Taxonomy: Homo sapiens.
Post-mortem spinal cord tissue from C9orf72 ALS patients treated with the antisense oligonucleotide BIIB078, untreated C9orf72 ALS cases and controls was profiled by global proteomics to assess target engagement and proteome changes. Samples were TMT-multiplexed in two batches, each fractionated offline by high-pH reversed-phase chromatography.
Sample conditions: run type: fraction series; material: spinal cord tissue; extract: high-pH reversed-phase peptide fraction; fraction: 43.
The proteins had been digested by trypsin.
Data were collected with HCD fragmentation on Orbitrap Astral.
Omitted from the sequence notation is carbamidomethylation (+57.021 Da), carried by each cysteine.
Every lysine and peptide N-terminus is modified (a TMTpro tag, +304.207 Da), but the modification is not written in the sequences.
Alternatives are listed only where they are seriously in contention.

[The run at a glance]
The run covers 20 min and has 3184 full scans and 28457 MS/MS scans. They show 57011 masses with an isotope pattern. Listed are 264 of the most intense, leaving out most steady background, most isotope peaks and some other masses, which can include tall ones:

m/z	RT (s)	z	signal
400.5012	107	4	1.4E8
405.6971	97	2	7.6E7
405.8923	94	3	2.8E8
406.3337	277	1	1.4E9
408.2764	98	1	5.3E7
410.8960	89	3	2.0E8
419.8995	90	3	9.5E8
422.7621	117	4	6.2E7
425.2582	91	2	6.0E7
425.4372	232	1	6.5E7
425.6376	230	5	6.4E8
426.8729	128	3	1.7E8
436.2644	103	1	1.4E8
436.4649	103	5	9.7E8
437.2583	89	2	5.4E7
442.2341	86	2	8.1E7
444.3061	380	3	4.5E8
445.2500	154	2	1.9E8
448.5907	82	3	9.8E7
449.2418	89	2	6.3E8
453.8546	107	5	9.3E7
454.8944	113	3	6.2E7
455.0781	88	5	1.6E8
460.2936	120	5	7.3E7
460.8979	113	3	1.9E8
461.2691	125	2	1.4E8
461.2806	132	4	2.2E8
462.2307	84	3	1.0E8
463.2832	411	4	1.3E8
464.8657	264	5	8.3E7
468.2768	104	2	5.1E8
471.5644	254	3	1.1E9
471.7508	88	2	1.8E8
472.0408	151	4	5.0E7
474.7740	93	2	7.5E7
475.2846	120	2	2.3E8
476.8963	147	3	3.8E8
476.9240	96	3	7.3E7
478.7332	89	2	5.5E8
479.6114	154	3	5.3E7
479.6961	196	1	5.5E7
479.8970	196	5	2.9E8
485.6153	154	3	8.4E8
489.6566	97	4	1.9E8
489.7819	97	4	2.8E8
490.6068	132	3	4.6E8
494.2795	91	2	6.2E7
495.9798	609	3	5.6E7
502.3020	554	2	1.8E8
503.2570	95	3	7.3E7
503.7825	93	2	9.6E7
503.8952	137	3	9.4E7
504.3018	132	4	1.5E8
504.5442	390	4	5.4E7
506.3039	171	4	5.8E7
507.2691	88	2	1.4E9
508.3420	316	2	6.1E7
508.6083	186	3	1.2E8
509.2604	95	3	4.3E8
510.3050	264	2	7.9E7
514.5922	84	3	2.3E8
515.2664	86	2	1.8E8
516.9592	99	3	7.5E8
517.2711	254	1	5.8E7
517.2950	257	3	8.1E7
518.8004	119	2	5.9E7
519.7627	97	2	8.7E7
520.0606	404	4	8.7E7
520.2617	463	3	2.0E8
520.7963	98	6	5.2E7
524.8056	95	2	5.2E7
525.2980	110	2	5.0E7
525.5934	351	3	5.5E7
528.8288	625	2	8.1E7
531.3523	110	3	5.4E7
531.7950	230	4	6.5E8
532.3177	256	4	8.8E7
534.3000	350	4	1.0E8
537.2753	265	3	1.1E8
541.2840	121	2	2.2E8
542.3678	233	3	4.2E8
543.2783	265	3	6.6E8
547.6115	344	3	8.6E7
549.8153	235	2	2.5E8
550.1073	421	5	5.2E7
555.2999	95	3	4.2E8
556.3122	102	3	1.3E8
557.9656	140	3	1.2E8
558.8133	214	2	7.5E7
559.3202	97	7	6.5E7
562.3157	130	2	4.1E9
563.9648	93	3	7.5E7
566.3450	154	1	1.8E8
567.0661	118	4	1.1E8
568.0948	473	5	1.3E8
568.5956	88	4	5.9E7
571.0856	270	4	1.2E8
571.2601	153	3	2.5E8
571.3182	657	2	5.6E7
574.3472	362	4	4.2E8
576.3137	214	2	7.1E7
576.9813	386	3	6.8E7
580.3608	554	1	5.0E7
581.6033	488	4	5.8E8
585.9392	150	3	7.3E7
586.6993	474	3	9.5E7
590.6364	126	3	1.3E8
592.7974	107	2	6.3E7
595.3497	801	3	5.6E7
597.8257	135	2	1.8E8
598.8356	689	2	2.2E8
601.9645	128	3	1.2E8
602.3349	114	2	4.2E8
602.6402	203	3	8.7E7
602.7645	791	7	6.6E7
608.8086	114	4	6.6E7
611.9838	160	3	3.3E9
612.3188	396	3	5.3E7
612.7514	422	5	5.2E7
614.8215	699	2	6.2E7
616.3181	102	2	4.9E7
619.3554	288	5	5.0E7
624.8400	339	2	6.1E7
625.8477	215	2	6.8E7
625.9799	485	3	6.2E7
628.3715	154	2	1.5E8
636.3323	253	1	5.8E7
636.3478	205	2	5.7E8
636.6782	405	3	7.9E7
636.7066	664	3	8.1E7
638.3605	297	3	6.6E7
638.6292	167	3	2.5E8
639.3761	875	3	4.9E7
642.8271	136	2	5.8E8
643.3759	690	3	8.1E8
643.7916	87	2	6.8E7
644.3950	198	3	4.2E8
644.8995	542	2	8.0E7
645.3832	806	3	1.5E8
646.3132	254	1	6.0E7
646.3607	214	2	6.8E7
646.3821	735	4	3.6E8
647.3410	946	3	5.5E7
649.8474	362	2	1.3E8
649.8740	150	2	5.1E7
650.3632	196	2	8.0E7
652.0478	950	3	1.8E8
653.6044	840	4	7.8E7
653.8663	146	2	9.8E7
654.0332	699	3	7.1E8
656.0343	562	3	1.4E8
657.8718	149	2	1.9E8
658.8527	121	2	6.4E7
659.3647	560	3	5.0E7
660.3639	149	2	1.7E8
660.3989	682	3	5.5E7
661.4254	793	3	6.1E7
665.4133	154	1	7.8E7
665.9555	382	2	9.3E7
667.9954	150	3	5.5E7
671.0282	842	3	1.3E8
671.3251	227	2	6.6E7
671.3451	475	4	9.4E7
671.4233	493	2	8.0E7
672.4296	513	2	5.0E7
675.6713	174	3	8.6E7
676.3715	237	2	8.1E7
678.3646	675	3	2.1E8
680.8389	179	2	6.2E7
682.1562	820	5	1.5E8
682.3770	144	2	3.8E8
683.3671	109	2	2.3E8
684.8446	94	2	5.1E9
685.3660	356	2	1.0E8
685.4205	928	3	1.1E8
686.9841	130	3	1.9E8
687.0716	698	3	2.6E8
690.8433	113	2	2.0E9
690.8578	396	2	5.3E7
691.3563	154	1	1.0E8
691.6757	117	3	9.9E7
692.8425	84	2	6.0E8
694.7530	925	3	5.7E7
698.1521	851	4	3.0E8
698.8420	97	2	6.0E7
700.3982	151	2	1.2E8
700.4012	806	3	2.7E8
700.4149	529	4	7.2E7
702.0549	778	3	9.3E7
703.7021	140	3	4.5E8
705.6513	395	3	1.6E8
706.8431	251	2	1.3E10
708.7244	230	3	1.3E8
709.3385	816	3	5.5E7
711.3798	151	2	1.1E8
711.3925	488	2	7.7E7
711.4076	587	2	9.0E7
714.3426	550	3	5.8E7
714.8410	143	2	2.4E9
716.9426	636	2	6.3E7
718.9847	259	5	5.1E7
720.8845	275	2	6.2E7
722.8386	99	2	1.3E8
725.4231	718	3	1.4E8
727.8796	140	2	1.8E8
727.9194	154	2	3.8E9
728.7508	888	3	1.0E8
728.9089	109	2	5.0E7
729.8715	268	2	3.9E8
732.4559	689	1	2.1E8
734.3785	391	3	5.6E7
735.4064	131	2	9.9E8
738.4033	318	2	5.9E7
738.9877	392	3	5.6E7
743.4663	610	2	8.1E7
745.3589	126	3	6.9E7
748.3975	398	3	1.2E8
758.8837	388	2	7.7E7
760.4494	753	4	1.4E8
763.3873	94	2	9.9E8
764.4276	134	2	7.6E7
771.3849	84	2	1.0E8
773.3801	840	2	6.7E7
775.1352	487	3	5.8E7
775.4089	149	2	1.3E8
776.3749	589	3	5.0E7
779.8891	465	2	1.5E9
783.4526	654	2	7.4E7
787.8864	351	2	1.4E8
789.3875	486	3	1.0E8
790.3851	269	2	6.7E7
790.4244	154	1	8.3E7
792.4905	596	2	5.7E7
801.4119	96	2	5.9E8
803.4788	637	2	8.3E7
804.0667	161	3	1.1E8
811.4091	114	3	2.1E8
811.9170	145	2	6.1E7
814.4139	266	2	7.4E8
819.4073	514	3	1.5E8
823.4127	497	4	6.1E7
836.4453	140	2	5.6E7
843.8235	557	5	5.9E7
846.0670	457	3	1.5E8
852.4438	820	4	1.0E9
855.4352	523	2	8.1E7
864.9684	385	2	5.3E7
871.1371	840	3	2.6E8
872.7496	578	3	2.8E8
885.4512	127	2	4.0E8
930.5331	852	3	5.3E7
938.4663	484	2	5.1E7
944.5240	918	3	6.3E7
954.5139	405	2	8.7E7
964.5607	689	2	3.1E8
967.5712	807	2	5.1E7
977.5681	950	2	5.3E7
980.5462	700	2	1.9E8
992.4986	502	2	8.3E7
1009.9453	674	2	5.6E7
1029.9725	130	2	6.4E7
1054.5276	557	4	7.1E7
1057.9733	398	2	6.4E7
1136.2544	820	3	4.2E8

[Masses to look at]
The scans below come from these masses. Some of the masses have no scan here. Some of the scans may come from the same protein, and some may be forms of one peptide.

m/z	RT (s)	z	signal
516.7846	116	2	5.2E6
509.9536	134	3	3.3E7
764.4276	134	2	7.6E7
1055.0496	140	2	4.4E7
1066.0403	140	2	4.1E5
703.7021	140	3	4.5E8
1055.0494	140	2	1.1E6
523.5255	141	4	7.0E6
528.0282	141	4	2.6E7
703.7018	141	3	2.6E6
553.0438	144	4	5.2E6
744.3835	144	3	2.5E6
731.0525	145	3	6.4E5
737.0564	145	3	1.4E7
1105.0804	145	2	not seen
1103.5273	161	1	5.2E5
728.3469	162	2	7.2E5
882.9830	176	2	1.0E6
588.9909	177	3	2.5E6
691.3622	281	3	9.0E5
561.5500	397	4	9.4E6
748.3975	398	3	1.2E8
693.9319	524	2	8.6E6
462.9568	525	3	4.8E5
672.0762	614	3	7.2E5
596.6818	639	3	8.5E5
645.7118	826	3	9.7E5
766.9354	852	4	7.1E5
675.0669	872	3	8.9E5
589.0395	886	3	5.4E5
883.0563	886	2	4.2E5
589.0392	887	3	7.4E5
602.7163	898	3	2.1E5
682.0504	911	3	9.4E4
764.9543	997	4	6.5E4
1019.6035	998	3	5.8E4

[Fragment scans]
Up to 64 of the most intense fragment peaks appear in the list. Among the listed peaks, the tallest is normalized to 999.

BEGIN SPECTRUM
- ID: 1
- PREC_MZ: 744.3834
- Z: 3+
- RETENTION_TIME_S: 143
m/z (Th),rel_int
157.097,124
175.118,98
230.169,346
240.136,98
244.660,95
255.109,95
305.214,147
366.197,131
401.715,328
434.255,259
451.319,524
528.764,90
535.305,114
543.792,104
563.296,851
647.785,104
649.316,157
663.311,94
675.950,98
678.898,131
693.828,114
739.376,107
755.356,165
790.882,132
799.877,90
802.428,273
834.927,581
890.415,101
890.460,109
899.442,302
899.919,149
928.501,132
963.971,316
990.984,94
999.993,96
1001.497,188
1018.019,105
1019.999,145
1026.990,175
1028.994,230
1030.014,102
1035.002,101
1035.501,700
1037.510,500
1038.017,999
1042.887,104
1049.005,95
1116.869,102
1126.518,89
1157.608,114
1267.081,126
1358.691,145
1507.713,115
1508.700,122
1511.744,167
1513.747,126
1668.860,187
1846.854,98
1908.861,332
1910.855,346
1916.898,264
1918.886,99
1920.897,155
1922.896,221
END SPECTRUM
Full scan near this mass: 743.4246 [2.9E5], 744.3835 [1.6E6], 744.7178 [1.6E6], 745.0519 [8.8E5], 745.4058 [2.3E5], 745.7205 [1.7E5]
ID: EEPAAAGSGAASPSAAEK, carrying a sodium ion in place of a proton (+21.982 Da) at an undetermined site, probability 0.40
Explained peaks:
y1 451.319
y6 928.501
y8(2+) 543.792
y9 1157.608
y12 1358.691
y16 1668.860
y16(2+) 834.927
y17(2+) 899.442
b1 434.255
b2 563.296
b5 802.428
y17-H2O(2+) 890.460
a2 535.305
internal-PAA 240.136
cleaved tag 305.214

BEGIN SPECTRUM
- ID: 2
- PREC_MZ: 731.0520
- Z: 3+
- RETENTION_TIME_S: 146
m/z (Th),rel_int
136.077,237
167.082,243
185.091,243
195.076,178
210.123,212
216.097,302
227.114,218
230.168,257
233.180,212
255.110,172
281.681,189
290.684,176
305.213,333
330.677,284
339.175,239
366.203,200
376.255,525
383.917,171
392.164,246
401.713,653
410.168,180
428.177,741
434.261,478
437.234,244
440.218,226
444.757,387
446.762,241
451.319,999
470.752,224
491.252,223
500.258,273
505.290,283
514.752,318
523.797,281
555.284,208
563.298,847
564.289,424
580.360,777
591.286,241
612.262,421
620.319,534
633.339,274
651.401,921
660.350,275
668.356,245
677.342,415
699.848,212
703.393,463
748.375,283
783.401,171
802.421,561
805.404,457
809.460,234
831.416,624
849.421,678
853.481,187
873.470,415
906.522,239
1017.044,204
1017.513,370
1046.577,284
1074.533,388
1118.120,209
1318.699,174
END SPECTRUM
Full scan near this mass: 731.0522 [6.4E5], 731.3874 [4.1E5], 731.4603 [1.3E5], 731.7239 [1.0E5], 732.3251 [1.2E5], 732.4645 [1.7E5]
ID: unassigned

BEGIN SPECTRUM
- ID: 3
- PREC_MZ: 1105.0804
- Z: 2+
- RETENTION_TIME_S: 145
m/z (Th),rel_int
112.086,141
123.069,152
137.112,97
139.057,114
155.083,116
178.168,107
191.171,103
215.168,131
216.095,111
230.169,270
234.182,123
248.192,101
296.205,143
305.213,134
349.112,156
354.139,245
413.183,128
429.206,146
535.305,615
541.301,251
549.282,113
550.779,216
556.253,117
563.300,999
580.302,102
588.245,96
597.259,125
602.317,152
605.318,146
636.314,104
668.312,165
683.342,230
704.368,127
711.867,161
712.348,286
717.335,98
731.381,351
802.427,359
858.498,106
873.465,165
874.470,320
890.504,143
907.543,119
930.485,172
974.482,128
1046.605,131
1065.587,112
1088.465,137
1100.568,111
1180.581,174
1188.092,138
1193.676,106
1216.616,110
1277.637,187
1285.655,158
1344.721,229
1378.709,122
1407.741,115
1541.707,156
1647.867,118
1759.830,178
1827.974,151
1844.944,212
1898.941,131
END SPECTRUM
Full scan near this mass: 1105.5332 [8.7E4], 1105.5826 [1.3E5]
ID: EEPAAAGSGAASPSAAEK, probability 0.90
Explained peaks:
y13 1407.741
y13(2+) 704.368
b2 563.300
b5 802.427
b6 873.465
b7 930.485
b11 1216.616
a2 535.305
cleaved tag 305.213

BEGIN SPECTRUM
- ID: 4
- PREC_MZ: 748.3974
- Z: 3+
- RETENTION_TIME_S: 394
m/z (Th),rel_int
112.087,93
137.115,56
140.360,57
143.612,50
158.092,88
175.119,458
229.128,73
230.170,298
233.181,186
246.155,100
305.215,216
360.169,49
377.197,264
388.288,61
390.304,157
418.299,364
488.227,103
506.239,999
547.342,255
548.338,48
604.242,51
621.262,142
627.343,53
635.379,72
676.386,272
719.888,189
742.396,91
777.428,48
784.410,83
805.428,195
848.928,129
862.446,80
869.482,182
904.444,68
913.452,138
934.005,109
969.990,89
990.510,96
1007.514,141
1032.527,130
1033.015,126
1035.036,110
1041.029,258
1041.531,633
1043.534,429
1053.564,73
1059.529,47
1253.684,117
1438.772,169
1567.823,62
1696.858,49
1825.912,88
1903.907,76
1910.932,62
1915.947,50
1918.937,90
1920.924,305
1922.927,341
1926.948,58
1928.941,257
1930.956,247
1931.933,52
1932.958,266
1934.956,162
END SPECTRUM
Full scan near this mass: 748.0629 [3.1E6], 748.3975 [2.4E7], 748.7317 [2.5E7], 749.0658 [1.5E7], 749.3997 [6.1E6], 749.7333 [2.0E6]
ID: LEEEGQSLKDEMAR, probability 0.99
Explained peaks:
y1 175.119
y2 246.155
y3 377.197
y4 506.239
y5 621.262
y6 1053.564
y8 1253.684
y8(2+) 627.343
y10 1438.772
y10(2+) 719.888
y11 1567.823
y11(2+) 784.410
y12 1696.858
y12(2+) 848.928
y13 1825.912
y13(2+) 913.452
b1 418.299
b2 547.342
b3 676.386
b4 805.428
b5 862.446
b6 990.510
b10(2+) 869.482
b11(2+) 934.005
b13(2+) 1035.036
y1-NH3 158.092
y2-NH3 229.128
y3-NH3 360.169
y4-H2O 488.227
y5-NH3 604.242
y13-H2O(2+) 904.444
b7-H2O 1059.529
a1 390.304
a4 777.428
parent-H2O(3+) 742.396
internal-KD 548.338
imm R-NH3 112.087
cleaved tag 305.215

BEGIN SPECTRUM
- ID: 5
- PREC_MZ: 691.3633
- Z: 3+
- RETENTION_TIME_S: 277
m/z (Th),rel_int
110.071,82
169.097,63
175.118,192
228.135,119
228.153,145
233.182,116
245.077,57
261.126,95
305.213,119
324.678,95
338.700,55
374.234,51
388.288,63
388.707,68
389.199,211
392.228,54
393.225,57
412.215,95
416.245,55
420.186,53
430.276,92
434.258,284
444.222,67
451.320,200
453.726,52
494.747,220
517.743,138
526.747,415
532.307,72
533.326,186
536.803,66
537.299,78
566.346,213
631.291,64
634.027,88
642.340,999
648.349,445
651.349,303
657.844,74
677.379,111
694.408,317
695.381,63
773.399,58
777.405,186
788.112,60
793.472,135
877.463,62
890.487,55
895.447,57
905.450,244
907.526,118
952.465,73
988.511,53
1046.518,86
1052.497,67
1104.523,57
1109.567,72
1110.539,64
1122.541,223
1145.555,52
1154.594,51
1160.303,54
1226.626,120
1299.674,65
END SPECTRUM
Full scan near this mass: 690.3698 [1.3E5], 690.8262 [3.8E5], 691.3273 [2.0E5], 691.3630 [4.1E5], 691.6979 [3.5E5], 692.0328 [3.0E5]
ID: EVDEQM(ox)LNVQN(deam)K, probability 0.99
Explained peaks:
y1 451.320
y2 566.346
y3 694.408
y4 793.472
y5 907.526
b1 434.258
b2 533.326
b3 648.349
b4 777.405
b5 905.450
b6 1052.497
y3-NH3 677.379
y5-NH3 890.487
a5 877.463
cleaved tag 305.213

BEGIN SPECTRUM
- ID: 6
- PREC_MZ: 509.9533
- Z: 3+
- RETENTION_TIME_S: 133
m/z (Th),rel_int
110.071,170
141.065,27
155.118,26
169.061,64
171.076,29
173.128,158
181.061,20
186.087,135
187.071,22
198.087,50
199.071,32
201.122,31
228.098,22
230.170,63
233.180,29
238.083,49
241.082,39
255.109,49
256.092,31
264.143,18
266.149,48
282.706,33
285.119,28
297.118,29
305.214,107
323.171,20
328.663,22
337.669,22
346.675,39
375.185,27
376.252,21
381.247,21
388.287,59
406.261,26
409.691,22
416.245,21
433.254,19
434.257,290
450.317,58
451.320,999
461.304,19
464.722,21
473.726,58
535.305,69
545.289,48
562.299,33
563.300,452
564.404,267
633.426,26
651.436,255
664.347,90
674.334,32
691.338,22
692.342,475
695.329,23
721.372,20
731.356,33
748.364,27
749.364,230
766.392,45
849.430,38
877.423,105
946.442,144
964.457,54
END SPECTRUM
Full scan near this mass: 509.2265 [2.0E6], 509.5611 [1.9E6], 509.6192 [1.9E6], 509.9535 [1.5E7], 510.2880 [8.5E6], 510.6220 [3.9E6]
ID: EEEGQSLK, probability 0.99
Explained peaks:
y1 451.320
y2 564.404
y2(2+) 282.706
y3 651.436
b1 434.257
b2 563.300
b3 692.342
b4 749.364
b5 877.423
b6 964.457
y3-H2O 633.426
y4-H2O(2+) 381.247
b2-H2O 545.289
b3-H2O 674.334
b4-H2O 731.356
b6-H2O 946.442
a1 406.261
a2 535.305
a3 664.347
a4 721.372
a5 849.430
internal-EG-H2O 169.061
internal-SL-CO 173.128
internal-GQ 186.087
internal-EG 187.071
internal-SL 201.122
cleaved tag 305.214

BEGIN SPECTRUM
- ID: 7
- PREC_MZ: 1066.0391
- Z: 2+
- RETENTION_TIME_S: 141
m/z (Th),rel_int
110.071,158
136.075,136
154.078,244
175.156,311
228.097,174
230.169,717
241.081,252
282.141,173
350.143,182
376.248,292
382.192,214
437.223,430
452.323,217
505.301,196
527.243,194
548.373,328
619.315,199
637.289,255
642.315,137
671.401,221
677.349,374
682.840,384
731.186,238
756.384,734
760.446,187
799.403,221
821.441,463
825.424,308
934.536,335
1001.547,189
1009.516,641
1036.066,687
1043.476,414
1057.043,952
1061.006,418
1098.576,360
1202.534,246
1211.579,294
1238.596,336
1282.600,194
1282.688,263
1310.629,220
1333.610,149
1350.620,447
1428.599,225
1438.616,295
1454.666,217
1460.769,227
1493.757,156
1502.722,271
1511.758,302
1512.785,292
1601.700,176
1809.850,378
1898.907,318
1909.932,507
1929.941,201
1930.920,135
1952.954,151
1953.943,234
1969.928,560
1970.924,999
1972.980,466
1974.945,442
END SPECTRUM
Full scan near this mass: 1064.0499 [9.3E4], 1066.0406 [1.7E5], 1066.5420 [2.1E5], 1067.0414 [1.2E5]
ID: unknown

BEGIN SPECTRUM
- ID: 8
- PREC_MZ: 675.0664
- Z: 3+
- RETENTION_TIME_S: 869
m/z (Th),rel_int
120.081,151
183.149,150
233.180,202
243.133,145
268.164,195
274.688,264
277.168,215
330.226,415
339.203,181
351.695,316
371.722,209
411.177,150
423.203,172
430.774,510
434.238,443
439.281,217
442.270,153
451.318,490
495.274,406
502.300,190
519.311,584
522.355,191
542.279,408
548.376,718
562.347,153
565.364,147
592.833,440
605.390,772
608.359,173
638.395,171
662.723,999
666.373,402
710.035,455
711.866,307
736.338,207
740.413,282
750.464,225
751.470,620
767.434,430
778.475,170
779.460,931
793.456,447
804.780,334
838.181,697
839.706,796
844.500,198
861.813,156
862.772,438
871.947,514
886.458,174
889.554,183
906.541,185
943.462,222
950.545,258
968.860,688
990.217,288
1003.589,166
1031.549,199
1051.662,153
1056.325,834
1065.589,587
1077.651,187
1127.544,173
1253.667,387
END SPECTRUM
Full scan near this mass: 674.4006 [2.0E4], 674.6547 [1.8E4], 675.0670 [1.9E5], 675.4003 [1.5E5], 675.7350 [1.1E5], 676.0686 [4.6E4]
ID: VDFILQPLGMGPK, probability 0.99
Explained peaks:
y1 451.318
y2 548.376
y2(2+) 274.688
y3 605.390
y5 793.456
y6 906.541
y7 1003.589
y7(2+) 502.300
b2 519.311
b3 666.373
b4 779.460
a3 638.395
a4 751.470
internal-PLG 268.164
internal-LQP 339.203
imm F 120.081

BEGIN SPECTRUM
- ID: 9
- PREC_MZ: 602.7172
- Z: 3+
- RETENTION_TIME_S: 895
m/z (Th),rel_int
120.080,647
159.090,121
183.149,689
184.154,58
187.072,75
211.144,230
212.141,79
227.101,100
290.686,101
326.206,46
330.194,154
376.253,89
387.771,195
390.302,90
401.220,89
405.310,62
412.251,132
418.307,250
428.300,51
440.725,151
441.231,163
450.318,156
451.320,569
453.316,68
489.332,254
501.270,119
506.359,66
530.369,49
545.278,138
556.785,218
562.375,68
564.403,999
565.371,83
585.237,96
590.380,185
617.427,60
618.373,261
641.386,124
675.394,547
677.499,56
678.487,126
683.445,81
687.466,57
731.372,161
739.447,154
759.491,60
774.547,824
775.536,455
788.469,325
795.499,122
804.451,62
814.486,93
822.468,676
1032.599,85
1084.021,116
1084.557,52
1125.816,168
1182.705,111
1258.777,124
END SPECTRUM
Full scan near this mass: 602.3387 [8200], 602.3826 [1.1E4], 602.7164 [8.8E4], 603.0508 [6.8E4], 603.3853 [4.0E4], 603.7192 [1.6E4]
ID: LAEGFPLPLLK, probability 0.95
Explained peaks:
y1 451.320
y2 564.403
y3 677.499
y4 774.547
y4(2+) 387.771
b2 489.332
b3 618.373
b4 675.394
b5 822.468
b7 1032.599
b5-H2O 804.451
a1 390.302
a3 590.380
internal-PL-CO 183.149
internal-EG 187.072
internal-PL 211.144
imm F 120.080

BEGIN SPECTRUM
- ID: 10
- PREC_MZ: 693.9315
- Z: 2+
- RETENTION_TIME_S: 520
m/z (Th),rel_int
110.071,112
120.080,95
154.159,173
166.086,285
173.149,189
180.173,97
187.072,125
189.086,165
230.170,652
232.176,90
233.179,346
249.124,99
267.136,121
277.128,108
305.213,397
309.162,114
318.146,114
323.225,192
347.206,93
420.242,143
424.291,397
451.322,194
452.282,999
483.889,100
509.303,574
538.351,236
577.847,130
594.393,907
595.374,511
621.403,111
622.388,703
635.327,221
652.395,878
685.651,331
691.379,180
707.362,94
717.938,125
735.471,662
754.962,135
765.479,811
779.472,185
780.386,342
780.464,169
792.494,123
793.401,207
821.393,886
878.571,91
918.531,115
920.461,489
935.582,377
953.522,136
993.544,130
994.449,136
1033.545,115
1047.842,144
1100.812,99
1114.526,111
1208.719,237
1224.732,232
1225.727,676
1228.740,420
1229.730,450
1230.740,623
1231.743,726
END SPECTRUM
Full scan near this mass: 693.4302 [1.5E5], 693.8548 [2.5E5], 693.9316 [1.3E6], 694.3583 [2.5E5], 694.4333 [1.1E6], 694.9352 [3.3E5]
ID: FGLLGGSK, probability 0.99
Explained peaks:
y1 451.322
y2 538.351
y3 595.374
y4 652.395
y5 765.479
y6 878.571
y7 935.582
b1 452.282
b2 509.303
b3 622.388
b4 735.471
b5 792.494
b7-H2O 918.531
a1 424.291
a3 594.393
imm F 120.080
cleaved tag 305.213

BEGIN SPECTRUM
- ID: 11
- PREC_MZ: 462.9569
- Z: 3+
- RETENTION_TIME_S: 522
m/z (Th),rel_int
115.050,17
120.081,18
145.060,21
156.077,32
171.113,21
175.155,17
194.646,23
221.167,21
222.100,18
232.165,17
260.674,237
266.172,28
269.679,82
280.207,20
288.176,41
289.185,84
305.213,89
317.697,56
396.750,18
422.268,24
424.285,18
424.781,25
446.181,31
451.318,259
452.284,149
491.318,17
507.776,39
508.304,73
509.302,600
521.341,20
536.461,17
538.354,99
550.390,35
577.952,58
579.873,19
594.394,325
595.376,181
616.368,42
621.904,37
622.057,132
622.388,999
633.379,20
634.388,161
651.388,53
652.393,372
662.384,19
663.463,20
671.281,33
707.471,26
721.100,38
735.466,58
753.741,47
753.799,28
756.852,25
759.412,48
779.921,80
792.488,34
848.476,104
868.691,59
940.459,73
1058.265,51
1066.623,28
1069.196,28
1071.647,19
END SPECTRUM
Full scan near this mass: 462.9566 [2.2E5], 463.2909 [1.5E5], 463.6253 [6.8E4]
The same neutral mass as scan 10, in a different charge state and at about the same time. Recurring here: that scan's b2, b3, b4, b5, y1, y2, y3 and y4.
ID: FGLLGGSK, probability 0.99
Explained peaks:
y1 451.318
y2 538.354
y2(2+) 269.679
y3 595.376
y4 652.393
b1 452.284
b2 509.302
b3 622.388
b4 735.466
b5 792.488
y2-H2O(2+) 260.674
y3-H2O(2+) 289.185
y4-H2O 634.388
y4-H2O(2+) 317.697
a1 424.285
a3 594.394
a4 707.471
internal-GG 115.050
internal-GS 145.060
internal-GL 171.113
imm F 120.081
cleaved tag 305.213

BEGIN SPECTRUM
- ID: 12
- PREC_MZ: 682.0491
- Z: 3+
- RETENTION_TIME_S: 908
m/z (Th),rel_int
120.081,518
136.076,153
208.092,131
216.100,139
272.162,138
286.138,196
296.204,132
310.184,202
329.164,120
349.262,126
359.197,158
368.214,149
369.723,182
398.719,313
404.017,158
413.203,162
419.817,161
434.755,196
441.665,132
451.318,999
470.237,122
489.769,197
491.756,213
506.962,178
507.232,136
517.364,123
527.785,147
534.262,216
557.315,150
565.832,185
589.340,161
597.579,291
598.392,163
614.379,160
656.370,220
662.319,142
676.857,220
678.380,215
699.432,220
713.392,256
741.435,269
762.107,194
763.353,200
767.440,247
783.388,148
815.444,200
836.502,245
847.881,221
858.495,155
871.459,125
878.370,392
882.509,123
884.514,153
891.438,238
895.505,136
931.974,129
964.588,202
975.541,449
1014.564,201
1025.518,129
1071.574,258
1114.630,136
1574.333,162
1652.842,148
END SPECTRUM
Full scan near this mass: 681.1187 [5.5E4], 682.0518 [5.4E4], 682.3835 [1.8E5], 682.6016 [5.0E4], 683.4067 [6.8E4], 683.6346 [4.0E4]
ID: FFGGTVTGLDFFK, probability 0.99
Explained peaks:
y1 451.318
y2 598.392
b3 656.370
b4 713.392
b7 1014.564
b8 1071.574
y7-H2O(2+) 557.315
b6-H2O 895.505
internal-TGL 272.162
internal-GLD 286.138
imm F 120.081

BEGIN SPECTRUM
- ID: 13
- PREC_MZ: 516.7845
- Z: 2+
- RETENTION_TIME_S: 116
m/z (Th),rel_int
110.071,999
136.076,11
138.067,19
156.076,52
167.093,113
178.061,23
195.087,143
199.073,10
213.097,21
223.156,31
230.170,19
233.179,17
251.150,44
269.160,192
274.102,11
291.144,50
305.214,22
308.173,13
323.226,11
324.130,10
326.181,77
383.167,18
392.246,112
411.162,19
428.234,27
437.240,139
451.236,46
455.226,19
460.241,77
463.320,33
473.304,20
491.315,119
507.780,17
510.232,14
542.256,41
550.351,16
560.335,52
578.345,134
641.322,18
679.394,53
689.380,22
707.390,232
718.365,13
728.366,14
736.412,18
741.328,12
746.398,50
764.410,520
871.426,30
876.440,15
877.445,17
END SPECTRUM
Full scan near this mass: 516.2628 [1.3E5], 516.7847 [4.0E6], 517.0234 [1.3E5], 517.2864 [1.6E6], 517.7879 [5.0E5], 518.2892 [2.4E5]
ID: SVSEGHL, probability 0.99
Explained peaks:
y2 269.160
y3 326.181
y4 455.226
y5 542.256
y6 641.322
b1 392.246
b2 491.315
b3 578.345
b4 707.390
b5 764.410
b6(2+) 451.236
y2-H2O 251.150
y3-H2O 308.173
b2-H2O 473.304
b3-H2O 560.335
b4-H2O 689.380
b5-H2O 746.398
a2 463.320
a3 550.351
a4 679.394
a5 736.412
parent-H2O(2+) 507.780
internal-GH-CO 167.093
internal-GH 195.087
internal-SEG 274.102
internal-EGH 324.130
internal-SEGH 411.162
imm H 110.071
cleaved tag 305.214

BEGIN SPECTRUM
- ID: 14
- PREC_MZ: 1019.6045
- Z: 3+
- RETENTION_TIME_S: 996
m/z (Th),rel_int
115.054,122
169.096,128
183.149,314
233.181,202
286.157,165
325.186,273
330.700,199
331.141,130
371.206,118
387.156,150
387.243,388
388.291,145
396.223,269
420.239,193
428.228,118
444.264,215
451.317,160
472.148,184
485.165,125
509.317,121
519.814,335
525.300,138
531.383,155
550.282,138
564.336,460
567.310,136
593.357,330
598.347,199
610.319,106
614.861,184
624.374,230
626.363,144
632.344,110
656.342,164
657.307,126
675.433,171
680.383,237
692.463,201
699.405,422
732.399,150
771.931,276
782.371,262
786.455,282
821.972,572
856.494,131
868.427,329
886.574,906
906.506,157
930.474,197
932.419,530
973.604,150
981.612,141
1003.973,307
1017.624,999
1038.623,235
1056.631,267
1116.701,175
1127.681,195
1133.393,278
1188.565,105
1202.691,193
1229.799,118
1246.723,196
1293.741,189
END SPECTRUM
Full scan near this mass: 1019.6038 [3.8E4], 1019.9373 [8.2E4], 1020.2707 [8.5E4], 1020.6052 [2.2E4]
ID: QLNLLSTATPAVGAWLVPIDQLK, probability 0.90
Explained peaks:
y1 451.317
y3 692.463
y6 1017.624
y6(2+) 509.317
y7 1116.701
y8 1229.799
b5 886.574
b6 973.604
b9 1246.723
y3-NH3 675.433
b7-H2O 1056.631
b8-H2O 1127.681
internal-PAVG 325.186
internal-AWL 371.206
internal-PAVGA 396.223
internal-GAWL 428.228
internal-PIDQL 567.310

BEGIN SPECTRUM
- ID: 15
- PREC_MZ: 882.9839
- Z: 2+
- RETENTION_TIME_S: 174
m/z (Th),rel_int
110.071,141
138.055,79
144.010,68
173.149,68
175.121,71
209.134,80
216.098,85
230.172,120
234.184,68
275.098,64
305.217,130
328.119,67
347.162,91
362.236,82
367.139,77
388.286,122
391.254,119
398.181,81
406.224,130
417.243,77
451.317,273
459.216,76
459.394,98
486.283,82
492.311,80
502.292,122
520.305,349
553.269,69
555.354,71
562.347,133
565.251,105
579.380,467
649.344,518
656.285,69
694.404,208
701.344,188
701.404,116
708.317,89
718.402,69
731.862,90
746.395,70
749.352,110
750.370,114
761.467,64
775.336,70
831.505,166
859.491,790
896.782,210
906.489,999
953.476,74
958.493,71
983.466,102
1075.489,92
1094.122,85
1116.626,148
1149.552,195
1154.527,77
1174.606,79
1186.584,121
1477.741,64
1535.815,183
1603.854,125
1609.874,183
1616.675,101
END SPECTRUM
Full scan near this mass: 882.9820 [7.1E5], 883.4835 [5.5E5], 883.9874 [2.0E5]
ID: SQEPIPDDQK, probability 0.99
Explained peaks:
y1 451.317
y2 579.380
y3 694.404
y5 906.489
y7 1116.626
b2 520.305
b3 649.344
b4 746.395
b5 859.491
b8 1186.584
y2-NH3 562.347
b2-H2O 502.292
a2 492.311
a4 718.402
cleaved tag 305.217

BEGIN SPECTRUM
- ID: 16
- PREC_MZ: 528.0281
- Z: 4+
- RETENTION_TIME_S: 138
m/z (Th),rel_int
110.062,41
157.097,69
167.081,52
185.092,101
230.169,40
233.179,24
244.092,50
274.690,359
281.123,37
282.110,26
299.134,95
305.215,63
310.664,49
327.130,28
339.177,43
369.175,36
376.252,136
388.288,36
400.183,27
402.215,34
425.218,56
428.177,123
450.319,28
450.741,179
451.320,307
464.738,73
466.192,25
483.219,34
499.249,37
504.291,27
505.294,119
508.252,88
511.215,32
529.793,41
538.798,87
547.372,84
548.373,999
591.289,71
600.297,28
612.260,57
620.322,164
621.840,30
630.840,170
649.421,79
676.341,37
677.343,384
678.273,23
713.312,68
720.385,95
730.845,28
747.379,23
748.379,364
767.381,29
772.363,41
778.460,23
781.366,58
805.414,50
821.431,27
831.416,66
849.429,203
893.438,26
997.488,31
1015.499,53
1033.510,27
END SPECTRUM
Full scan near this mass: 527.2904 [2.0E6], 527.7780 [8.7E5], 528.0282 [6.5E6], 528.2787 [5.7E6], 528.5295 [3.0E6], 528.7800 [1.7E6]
ID: AEDGATPSPSNETPK, probability 0.99
Explained peaks:
y1 451.320
y2 548.373
y2(2+) 274.690
y3 649.421
y4 778.460
y7(2+) 538.798
y9(2+) 630.840
b1 376.252
b2 505.294
b3 620.322
b4 677.343
b5 748.379
b6 849.429
b8 1033.510
y7-H2O(2+) 529.793
y9-H2O(2+) 621.840
b6-H2O 831.416
b8-H2O 1015.499
a5 720.385
a6 821.431
internal-PS-CO 157.097
internal-PS-H2O 167.081
internal-PS 185.092
internal-NE 244.092
internal-PSN-H2O 281.123
internal-PSN 299.134
internal-PSPS 369.175
internal-PSNE 428.177
internal-PSPSN 483.219
internal-PSPSNE 612.260
cleaved tag 305.215

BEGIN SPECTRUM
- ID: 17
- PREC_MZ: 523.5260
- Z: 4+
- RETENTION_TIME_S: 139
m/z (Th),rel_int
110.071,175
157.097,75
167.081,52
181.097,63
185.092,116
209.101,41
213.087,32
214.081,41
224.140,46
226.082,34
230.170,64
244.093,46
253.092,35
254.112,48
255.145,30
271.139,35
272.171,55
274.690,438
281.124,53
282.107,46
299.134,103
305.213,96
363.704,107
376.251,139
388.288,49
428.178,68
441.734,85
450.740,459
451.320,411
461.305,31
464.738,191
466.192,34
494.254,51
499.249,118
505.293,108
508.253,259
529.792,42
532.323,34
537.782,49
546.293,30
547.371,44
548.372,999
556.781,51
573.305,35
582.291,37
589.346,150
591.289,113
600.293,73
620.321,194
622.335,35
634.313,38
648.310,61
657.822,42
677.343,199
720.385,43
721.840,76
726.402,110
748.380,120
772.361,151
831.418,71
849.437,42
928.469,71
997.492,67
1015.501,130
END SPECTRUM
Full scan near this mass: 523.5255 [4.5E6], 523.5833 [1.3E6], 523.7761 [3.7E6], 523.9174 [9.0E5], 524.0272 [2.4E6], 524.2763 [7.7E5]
Compared with scan 16, the neutral mass is about 18.01 Da lighter. Recurring here: that scan's b1, b2, b3, b4, b5, y1, y2 and y2(2+). Moved by the same mass: scan 16's b8 to 1015.501.
ID: AEDGATPS(-h2o)PSNETPK, probability 0.55 or AEDGAT(-h2o)PSPSNETPK, probability 0.30
Explained peaks (first sequence):
y1 451.320
y2 548.372
y2(2+) 274.690
y8(2+) 573.305
b1 376.251
b2 505.293
b3 620.321
b4 677.343
b5 748.380
b8 1015.501
y7-H2O(2+) 529.792
b6-H2O 831.418
b7-H2O 928.469
b8-H2O 997.492
a5 720.385
internal-PS-CO 157.097
internal-PS(-h2o) 167.081
internal-PS 185.092
internal-NE-H2O 226.082
internal-NE 244.093
internal-S(-h2o)PS 254.112
internal-PSN-H2O 281.124
internal-PSN 299.134
internal-PSNE 428.178
cleaved tag 305.213

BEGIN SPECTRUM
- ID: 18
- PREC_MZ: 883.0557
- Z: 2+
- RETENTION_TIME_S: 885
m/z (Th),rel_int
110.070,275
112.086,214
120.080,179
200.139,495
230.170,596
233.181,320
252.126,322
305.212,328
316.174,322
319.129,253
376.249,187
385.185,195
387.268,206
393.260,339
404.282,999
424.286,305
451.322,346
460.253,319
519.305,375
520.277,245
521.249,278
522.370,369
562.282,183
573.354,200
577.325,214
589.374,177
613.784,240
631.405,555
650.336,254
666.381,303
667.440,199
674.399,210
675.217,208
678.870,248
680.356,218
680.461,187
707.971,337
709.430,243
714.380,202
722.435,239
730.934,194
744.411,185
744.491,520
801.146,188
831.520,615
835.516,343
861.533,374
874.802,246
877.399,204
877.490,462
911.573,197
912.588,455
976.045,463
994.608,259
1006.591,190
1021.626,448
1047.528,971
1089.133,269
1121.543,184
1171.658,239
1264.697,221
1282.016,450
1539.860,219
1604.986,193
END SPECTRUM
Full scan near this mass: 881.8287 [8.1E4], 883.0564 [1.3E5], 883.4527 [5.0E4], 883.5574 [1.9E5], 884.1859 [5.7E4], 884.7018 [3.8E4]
ID: VNLLSVLEAAK, probability 0.99
Explained peaks:
y1 451.322
y4 722.435
y5 835.516
y7 1021.626
b1 404.282
b3 631.405
b4 744.491
b5 831.520
b6-H2O 912.588
cleaved tag 305.212

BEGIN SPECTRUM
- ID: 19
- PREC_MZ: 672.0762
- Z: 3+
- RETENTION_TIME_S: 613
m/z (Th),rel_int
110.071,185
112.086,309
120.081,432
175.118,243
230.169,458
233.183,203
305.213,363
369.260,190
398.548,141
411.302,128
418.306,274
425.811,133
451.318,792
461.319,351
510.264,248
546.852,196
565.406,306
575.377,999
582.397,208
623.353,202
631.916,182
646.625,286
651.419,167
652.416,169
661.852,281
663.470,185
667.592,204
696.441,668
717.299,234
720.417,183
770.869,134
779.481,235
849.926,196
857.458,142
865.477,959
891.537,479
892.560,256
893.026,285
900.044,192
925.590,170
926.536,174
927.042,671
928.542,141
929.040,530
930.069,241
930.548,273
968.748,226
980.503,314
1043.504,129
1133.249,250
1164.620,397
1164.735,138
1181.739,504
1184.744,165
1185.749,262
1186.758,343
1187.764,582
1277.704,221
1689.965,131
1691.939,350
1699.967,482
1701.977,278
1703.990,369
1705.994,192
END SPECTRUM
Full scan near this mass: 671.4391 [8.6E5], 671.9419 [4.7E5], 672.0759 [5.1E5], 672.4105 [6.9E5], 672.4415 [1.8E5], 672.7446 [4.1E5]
ID: KLALDIEIATYR, probability 0.70 or KLALDLEIATYR, probability 0.25
Explained peaks (first sequence):
y1 175.118
y4 510.264
y5 623.353
y7 865.477
y8 980.503
y10 1164.620
y11 1277.704
b1(2+) 369.260
b3(2+) 461.319
b5(2+) 575.377
b6(2+) 631.916
b7(2+) 696.441
imm R-NH3 112.086
cleaved tag 305.213

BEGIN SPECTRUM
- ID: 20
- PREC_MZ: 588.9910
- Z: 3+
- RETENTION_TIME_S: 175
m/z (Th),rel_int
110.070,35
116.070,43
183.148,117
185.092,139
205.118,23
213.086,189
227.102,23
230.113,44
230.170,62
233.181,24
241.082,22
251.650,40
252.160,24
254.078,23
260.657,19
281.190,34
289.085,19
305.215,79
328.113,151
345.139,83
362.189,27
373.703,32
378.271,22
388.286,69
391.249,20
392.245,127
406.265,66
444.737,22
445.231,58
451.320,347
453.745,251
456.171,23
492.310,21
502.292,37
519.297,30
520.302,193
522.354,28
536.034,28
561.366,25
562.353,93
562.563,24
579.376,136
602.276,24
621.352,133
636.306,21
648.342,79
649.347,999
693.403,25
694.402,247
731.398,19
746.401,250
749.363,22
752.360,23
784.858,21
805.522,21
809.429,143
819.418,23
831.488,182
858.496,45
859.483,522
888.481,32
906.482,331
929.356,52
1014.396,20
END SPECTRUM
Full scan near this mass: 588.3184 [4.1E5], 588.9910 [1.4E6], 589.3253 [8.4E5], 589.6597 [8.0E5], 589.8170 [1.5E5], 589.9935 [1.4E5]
The same neutral mass as scan 15, in a different charge state and at about the same time. The peaks in common include scan 15's b2, b3, b4, b5, y1, y2, y3 and y5.
ID: SQEPIPDDQK, probability 0.99
Explained peaks:
y1 451.320
y2 579.376
y3 694.402
y4 809.429
y5 906.482
y5(2+) 453.745
b1 392.245
b2 520.302
b3 649.347
b4 746.401
b5 859.483
y2-H2O 561.366
y2-NH3 562.353
y5-H2O 888.481
y5-H2O(2+) 444.737
y5-NH3(2+) 445.231
b2-H2O 502.292
a2 492.310
a3 621.352
a5 831.488
internal-PD-CO 185.092
internal-PD 213.086
internal-EP 227.102
internal-PDD 328.113
internal-PDDQ 456.171
cleaved tag 305.215

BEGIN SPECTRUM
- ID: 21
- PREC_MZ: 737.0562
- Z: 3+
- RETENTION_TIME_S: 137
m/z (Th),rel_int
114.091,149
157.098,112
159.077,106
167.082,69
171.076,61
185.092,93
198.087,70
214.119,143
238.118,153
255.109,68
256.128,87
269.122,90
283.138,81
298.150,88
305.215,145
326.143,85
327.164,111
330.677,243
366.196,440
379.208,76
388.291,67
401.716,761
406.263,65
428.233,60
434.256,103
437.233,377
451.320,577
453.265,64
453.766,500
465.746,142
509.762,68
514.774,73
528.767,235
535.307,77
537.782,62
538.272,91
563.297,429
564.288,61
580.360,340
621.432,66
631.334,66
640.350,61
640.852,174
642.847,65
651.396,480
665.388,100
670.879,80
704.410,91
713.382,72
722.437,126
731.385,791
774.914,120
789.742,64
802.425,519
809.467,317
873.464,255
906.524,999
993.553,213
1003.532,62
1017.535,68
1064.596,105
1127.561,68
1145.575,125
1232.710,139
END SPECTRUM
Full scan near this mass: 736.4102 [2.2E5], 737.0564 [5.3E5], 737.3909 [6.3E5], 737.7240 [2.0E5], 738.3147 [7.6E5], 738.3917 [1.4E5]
Same neutral mass as scan 3, in a different charge state and at about the same time. The peaks in common include that scan's b2, b5 and b6.
ID: EEPAAAGSGAASPSAAEK, probability 0.99
Explained peaks:
y1 451.320
y2 580.360
y3 651.396
y4 722.437
y5 809.467
y6 906.524
y6(2+) 453.766
y7 993.553
y8 1064.596
y11(2+) 640.350
b1 434.256
b2 563.297
b4 731.385
b5 802.425
b6 873.464
b10 1145.575
y11-H2O(2+) 631.334
b4-H2O 713.382
b10-H2O 1127.561
a1 406.263
a2 535.307
internal-SP-CO 157.098
internal-AS 159.077
internal-SP-H2O 167.082
internal-SP 185.092
internal-AAA 214.119
internal-ASP-H2O 238.118
internal-ASP 256.128
internal-AASP 327.164
cleaved tag 305.215

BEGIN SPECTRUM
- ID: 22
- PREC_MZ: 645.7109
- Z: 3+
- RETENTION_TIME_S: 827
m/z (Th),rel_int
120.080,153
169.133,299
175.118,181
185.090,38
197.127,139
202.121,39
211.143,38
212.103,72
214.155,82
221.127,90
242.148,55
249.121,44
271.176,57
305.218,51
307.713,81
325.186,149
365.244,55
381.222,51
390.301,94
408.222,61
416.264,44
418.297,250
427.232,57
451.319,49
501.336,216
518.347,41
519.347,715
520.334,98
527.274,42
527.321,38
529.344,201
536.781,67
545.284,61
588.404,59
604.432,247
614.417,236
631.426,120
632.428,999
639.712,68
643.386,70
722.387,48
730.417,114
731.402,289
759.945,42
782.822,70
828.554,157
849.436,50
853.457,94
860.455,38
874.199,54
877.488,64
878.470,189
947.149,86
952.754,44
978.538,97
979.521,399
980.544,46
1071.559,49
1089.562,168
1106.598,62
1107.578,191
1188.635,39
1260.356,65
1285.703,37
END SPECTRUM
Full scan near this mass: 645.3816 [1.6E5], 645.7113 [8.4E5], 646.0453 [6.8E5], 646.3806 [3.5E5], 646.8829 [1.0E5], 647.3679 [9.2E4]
ID: ITIPVQTFSN(deam)LQIR, probability 0.60 or ITIPVQ(deam)TFSNLQIR, probability 0.25
Explained peaks (first sequence):
y1 175.118
y3 416.264
y4 529.344
y6 731.402
y7 878.470
y8 979.521
y9 1107.578
b1 418.297
b2 519.347
b3 632.428
b5 828.554
y2-NH3 271.176
y7-H2O 860.455
y9-H2O 1089.562
y9-H2O(2+) 545.284
y10-H2O 1188.635
b2-H2O 501.336
b3-H2O 614.417
a1 390.301
a3 604.432
parent-H2O(3+) 639.712
internal-PV-CO 169.133
internal-PV 197.127
internal-IP 211.143
internal-LQ-CO 214.155
internal-TF-CO 221.127
internal-LQ 242.148
internal-TF 249.121
internal-PVQ 325.186
imm F 120.080

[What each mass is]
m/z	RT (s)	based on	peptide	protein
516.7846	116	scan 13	SVSEGHL	GFAP
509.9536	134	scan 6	EEEGQSLK	GFAP
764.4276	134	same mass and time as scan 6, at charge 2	EEEGQSLK	GFAP
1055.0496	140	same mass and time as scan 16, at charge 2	AEDGATPSPSNETPK	MARCKS
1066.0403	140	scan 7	unknown	-
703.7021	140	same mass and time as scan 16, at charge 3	AEDGATPSPSNETPK	MARCKS
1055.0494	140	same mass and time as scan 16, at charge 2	AEDGATPSPSNETPK	MARCKS
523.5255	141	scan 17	AEDGATPS(-h2o)PSNETPK (site uncertain)	MARCKS
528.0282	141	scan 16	AEDGATPSPSNETPK	MARCKS
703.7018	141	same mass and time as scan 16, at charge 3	AEDGATPSPSNETPK	MARCKS
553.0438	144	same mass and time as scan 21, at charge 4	EEPAAAGSGAASPSAAEK	MARCKS
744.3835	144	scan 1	EEPAAAGSGAASPSAAEK with a sodium ion in place of a proton (+21.982 Da) (unlocalised) (only a guess)	MARCKS, if the peptide is right
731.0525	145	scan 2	unknown	-
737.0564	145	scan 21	EEPAAAGSGAASPSAAEK	MARCKS
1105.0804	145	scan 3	EEPAAAGSGAASPSAAEK	MARCKS
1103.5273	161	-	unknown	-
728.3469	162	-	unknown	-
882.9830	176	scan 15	SQEPIPDDQK	MTDH
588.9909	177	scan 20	SQEPIPDDQK	MTDH
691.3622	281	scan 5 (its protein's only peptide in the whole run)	EVDEQM(ox)LNVQN(deam)K	TUBB4B (or a close relative) (rests on one peptide)
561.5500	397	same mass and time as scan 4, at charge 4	LEEEGQSLKDEMAR	GFAP
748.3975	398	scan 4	LEEEGQSLKDEMAR	GFAP
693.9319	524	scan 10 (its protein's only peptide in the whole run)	FGLLGGSK	AGPAT4 (rests on one peptide)
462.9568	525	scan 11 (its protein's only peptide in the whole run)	FGLLGGSK	AGPAT4 (rests on one peptide)
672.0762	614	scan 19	KLALDIEIATYR (I or L uncertain)	GFAP (or a close relative)
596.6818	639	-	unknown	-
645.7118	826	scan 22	ITIPVQTFSN(deam)LQIR (site uncertain)	GFAP
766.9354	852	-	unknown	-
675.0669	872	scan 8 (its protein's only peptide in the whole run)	VDFILQPLGMGPK	CPZ (rests on one peptide)
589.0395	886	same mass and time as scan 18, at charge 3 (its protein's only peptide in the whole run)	VNLLSVLEAAK	PRXL2A (rests on one peptide)
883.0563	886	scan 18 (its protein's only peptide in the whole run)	VNLLSVLEAAK	PRXL2A (rests on one peptide)
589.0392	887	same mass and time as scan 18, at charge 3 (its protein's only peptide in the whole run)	VNLLSVLEAAK	PRXL2A (rests on one peptide)
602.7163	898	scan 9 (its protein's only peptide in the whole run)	LAEGFPLPLLK	LBP (rests on one peptide)
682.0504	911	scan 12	FFGGTVTGLDFFK	BLTP1
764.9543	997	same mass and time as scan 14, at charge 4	QLNLLSTATPAVGAWLVPIDQLK	BLTP1
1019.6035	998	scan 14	QLNLLSTATPAVGAWLVPIDQLK	BLTP1

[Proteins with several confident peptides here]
- Scans 3, 16, 17 and 21: 2 peptides of Myristoylated alanine-rich C-kinase substrate (MARCKS, P29966). These scans cover residues 70-87 and 138-152 of its 332 residues. Scan 1 may belong here too.
- Scans 4, 6, 13, 19 and 22: 5 peptides of Glial fibrillary acidic protein (GFAP, P14136). These scans cover residues 331-344, 356-367, 377-390 and 398-404 of its 432 residues. 1 of the peptides could also come from a close relative.
- Scans 12 and 14: 2 peptides of Bridge-like lipid transfer protein family member 1 (BLTP1, Q2LD37). These scans cover residues 1135-1147 and 2026-2048 of its 5005 residues.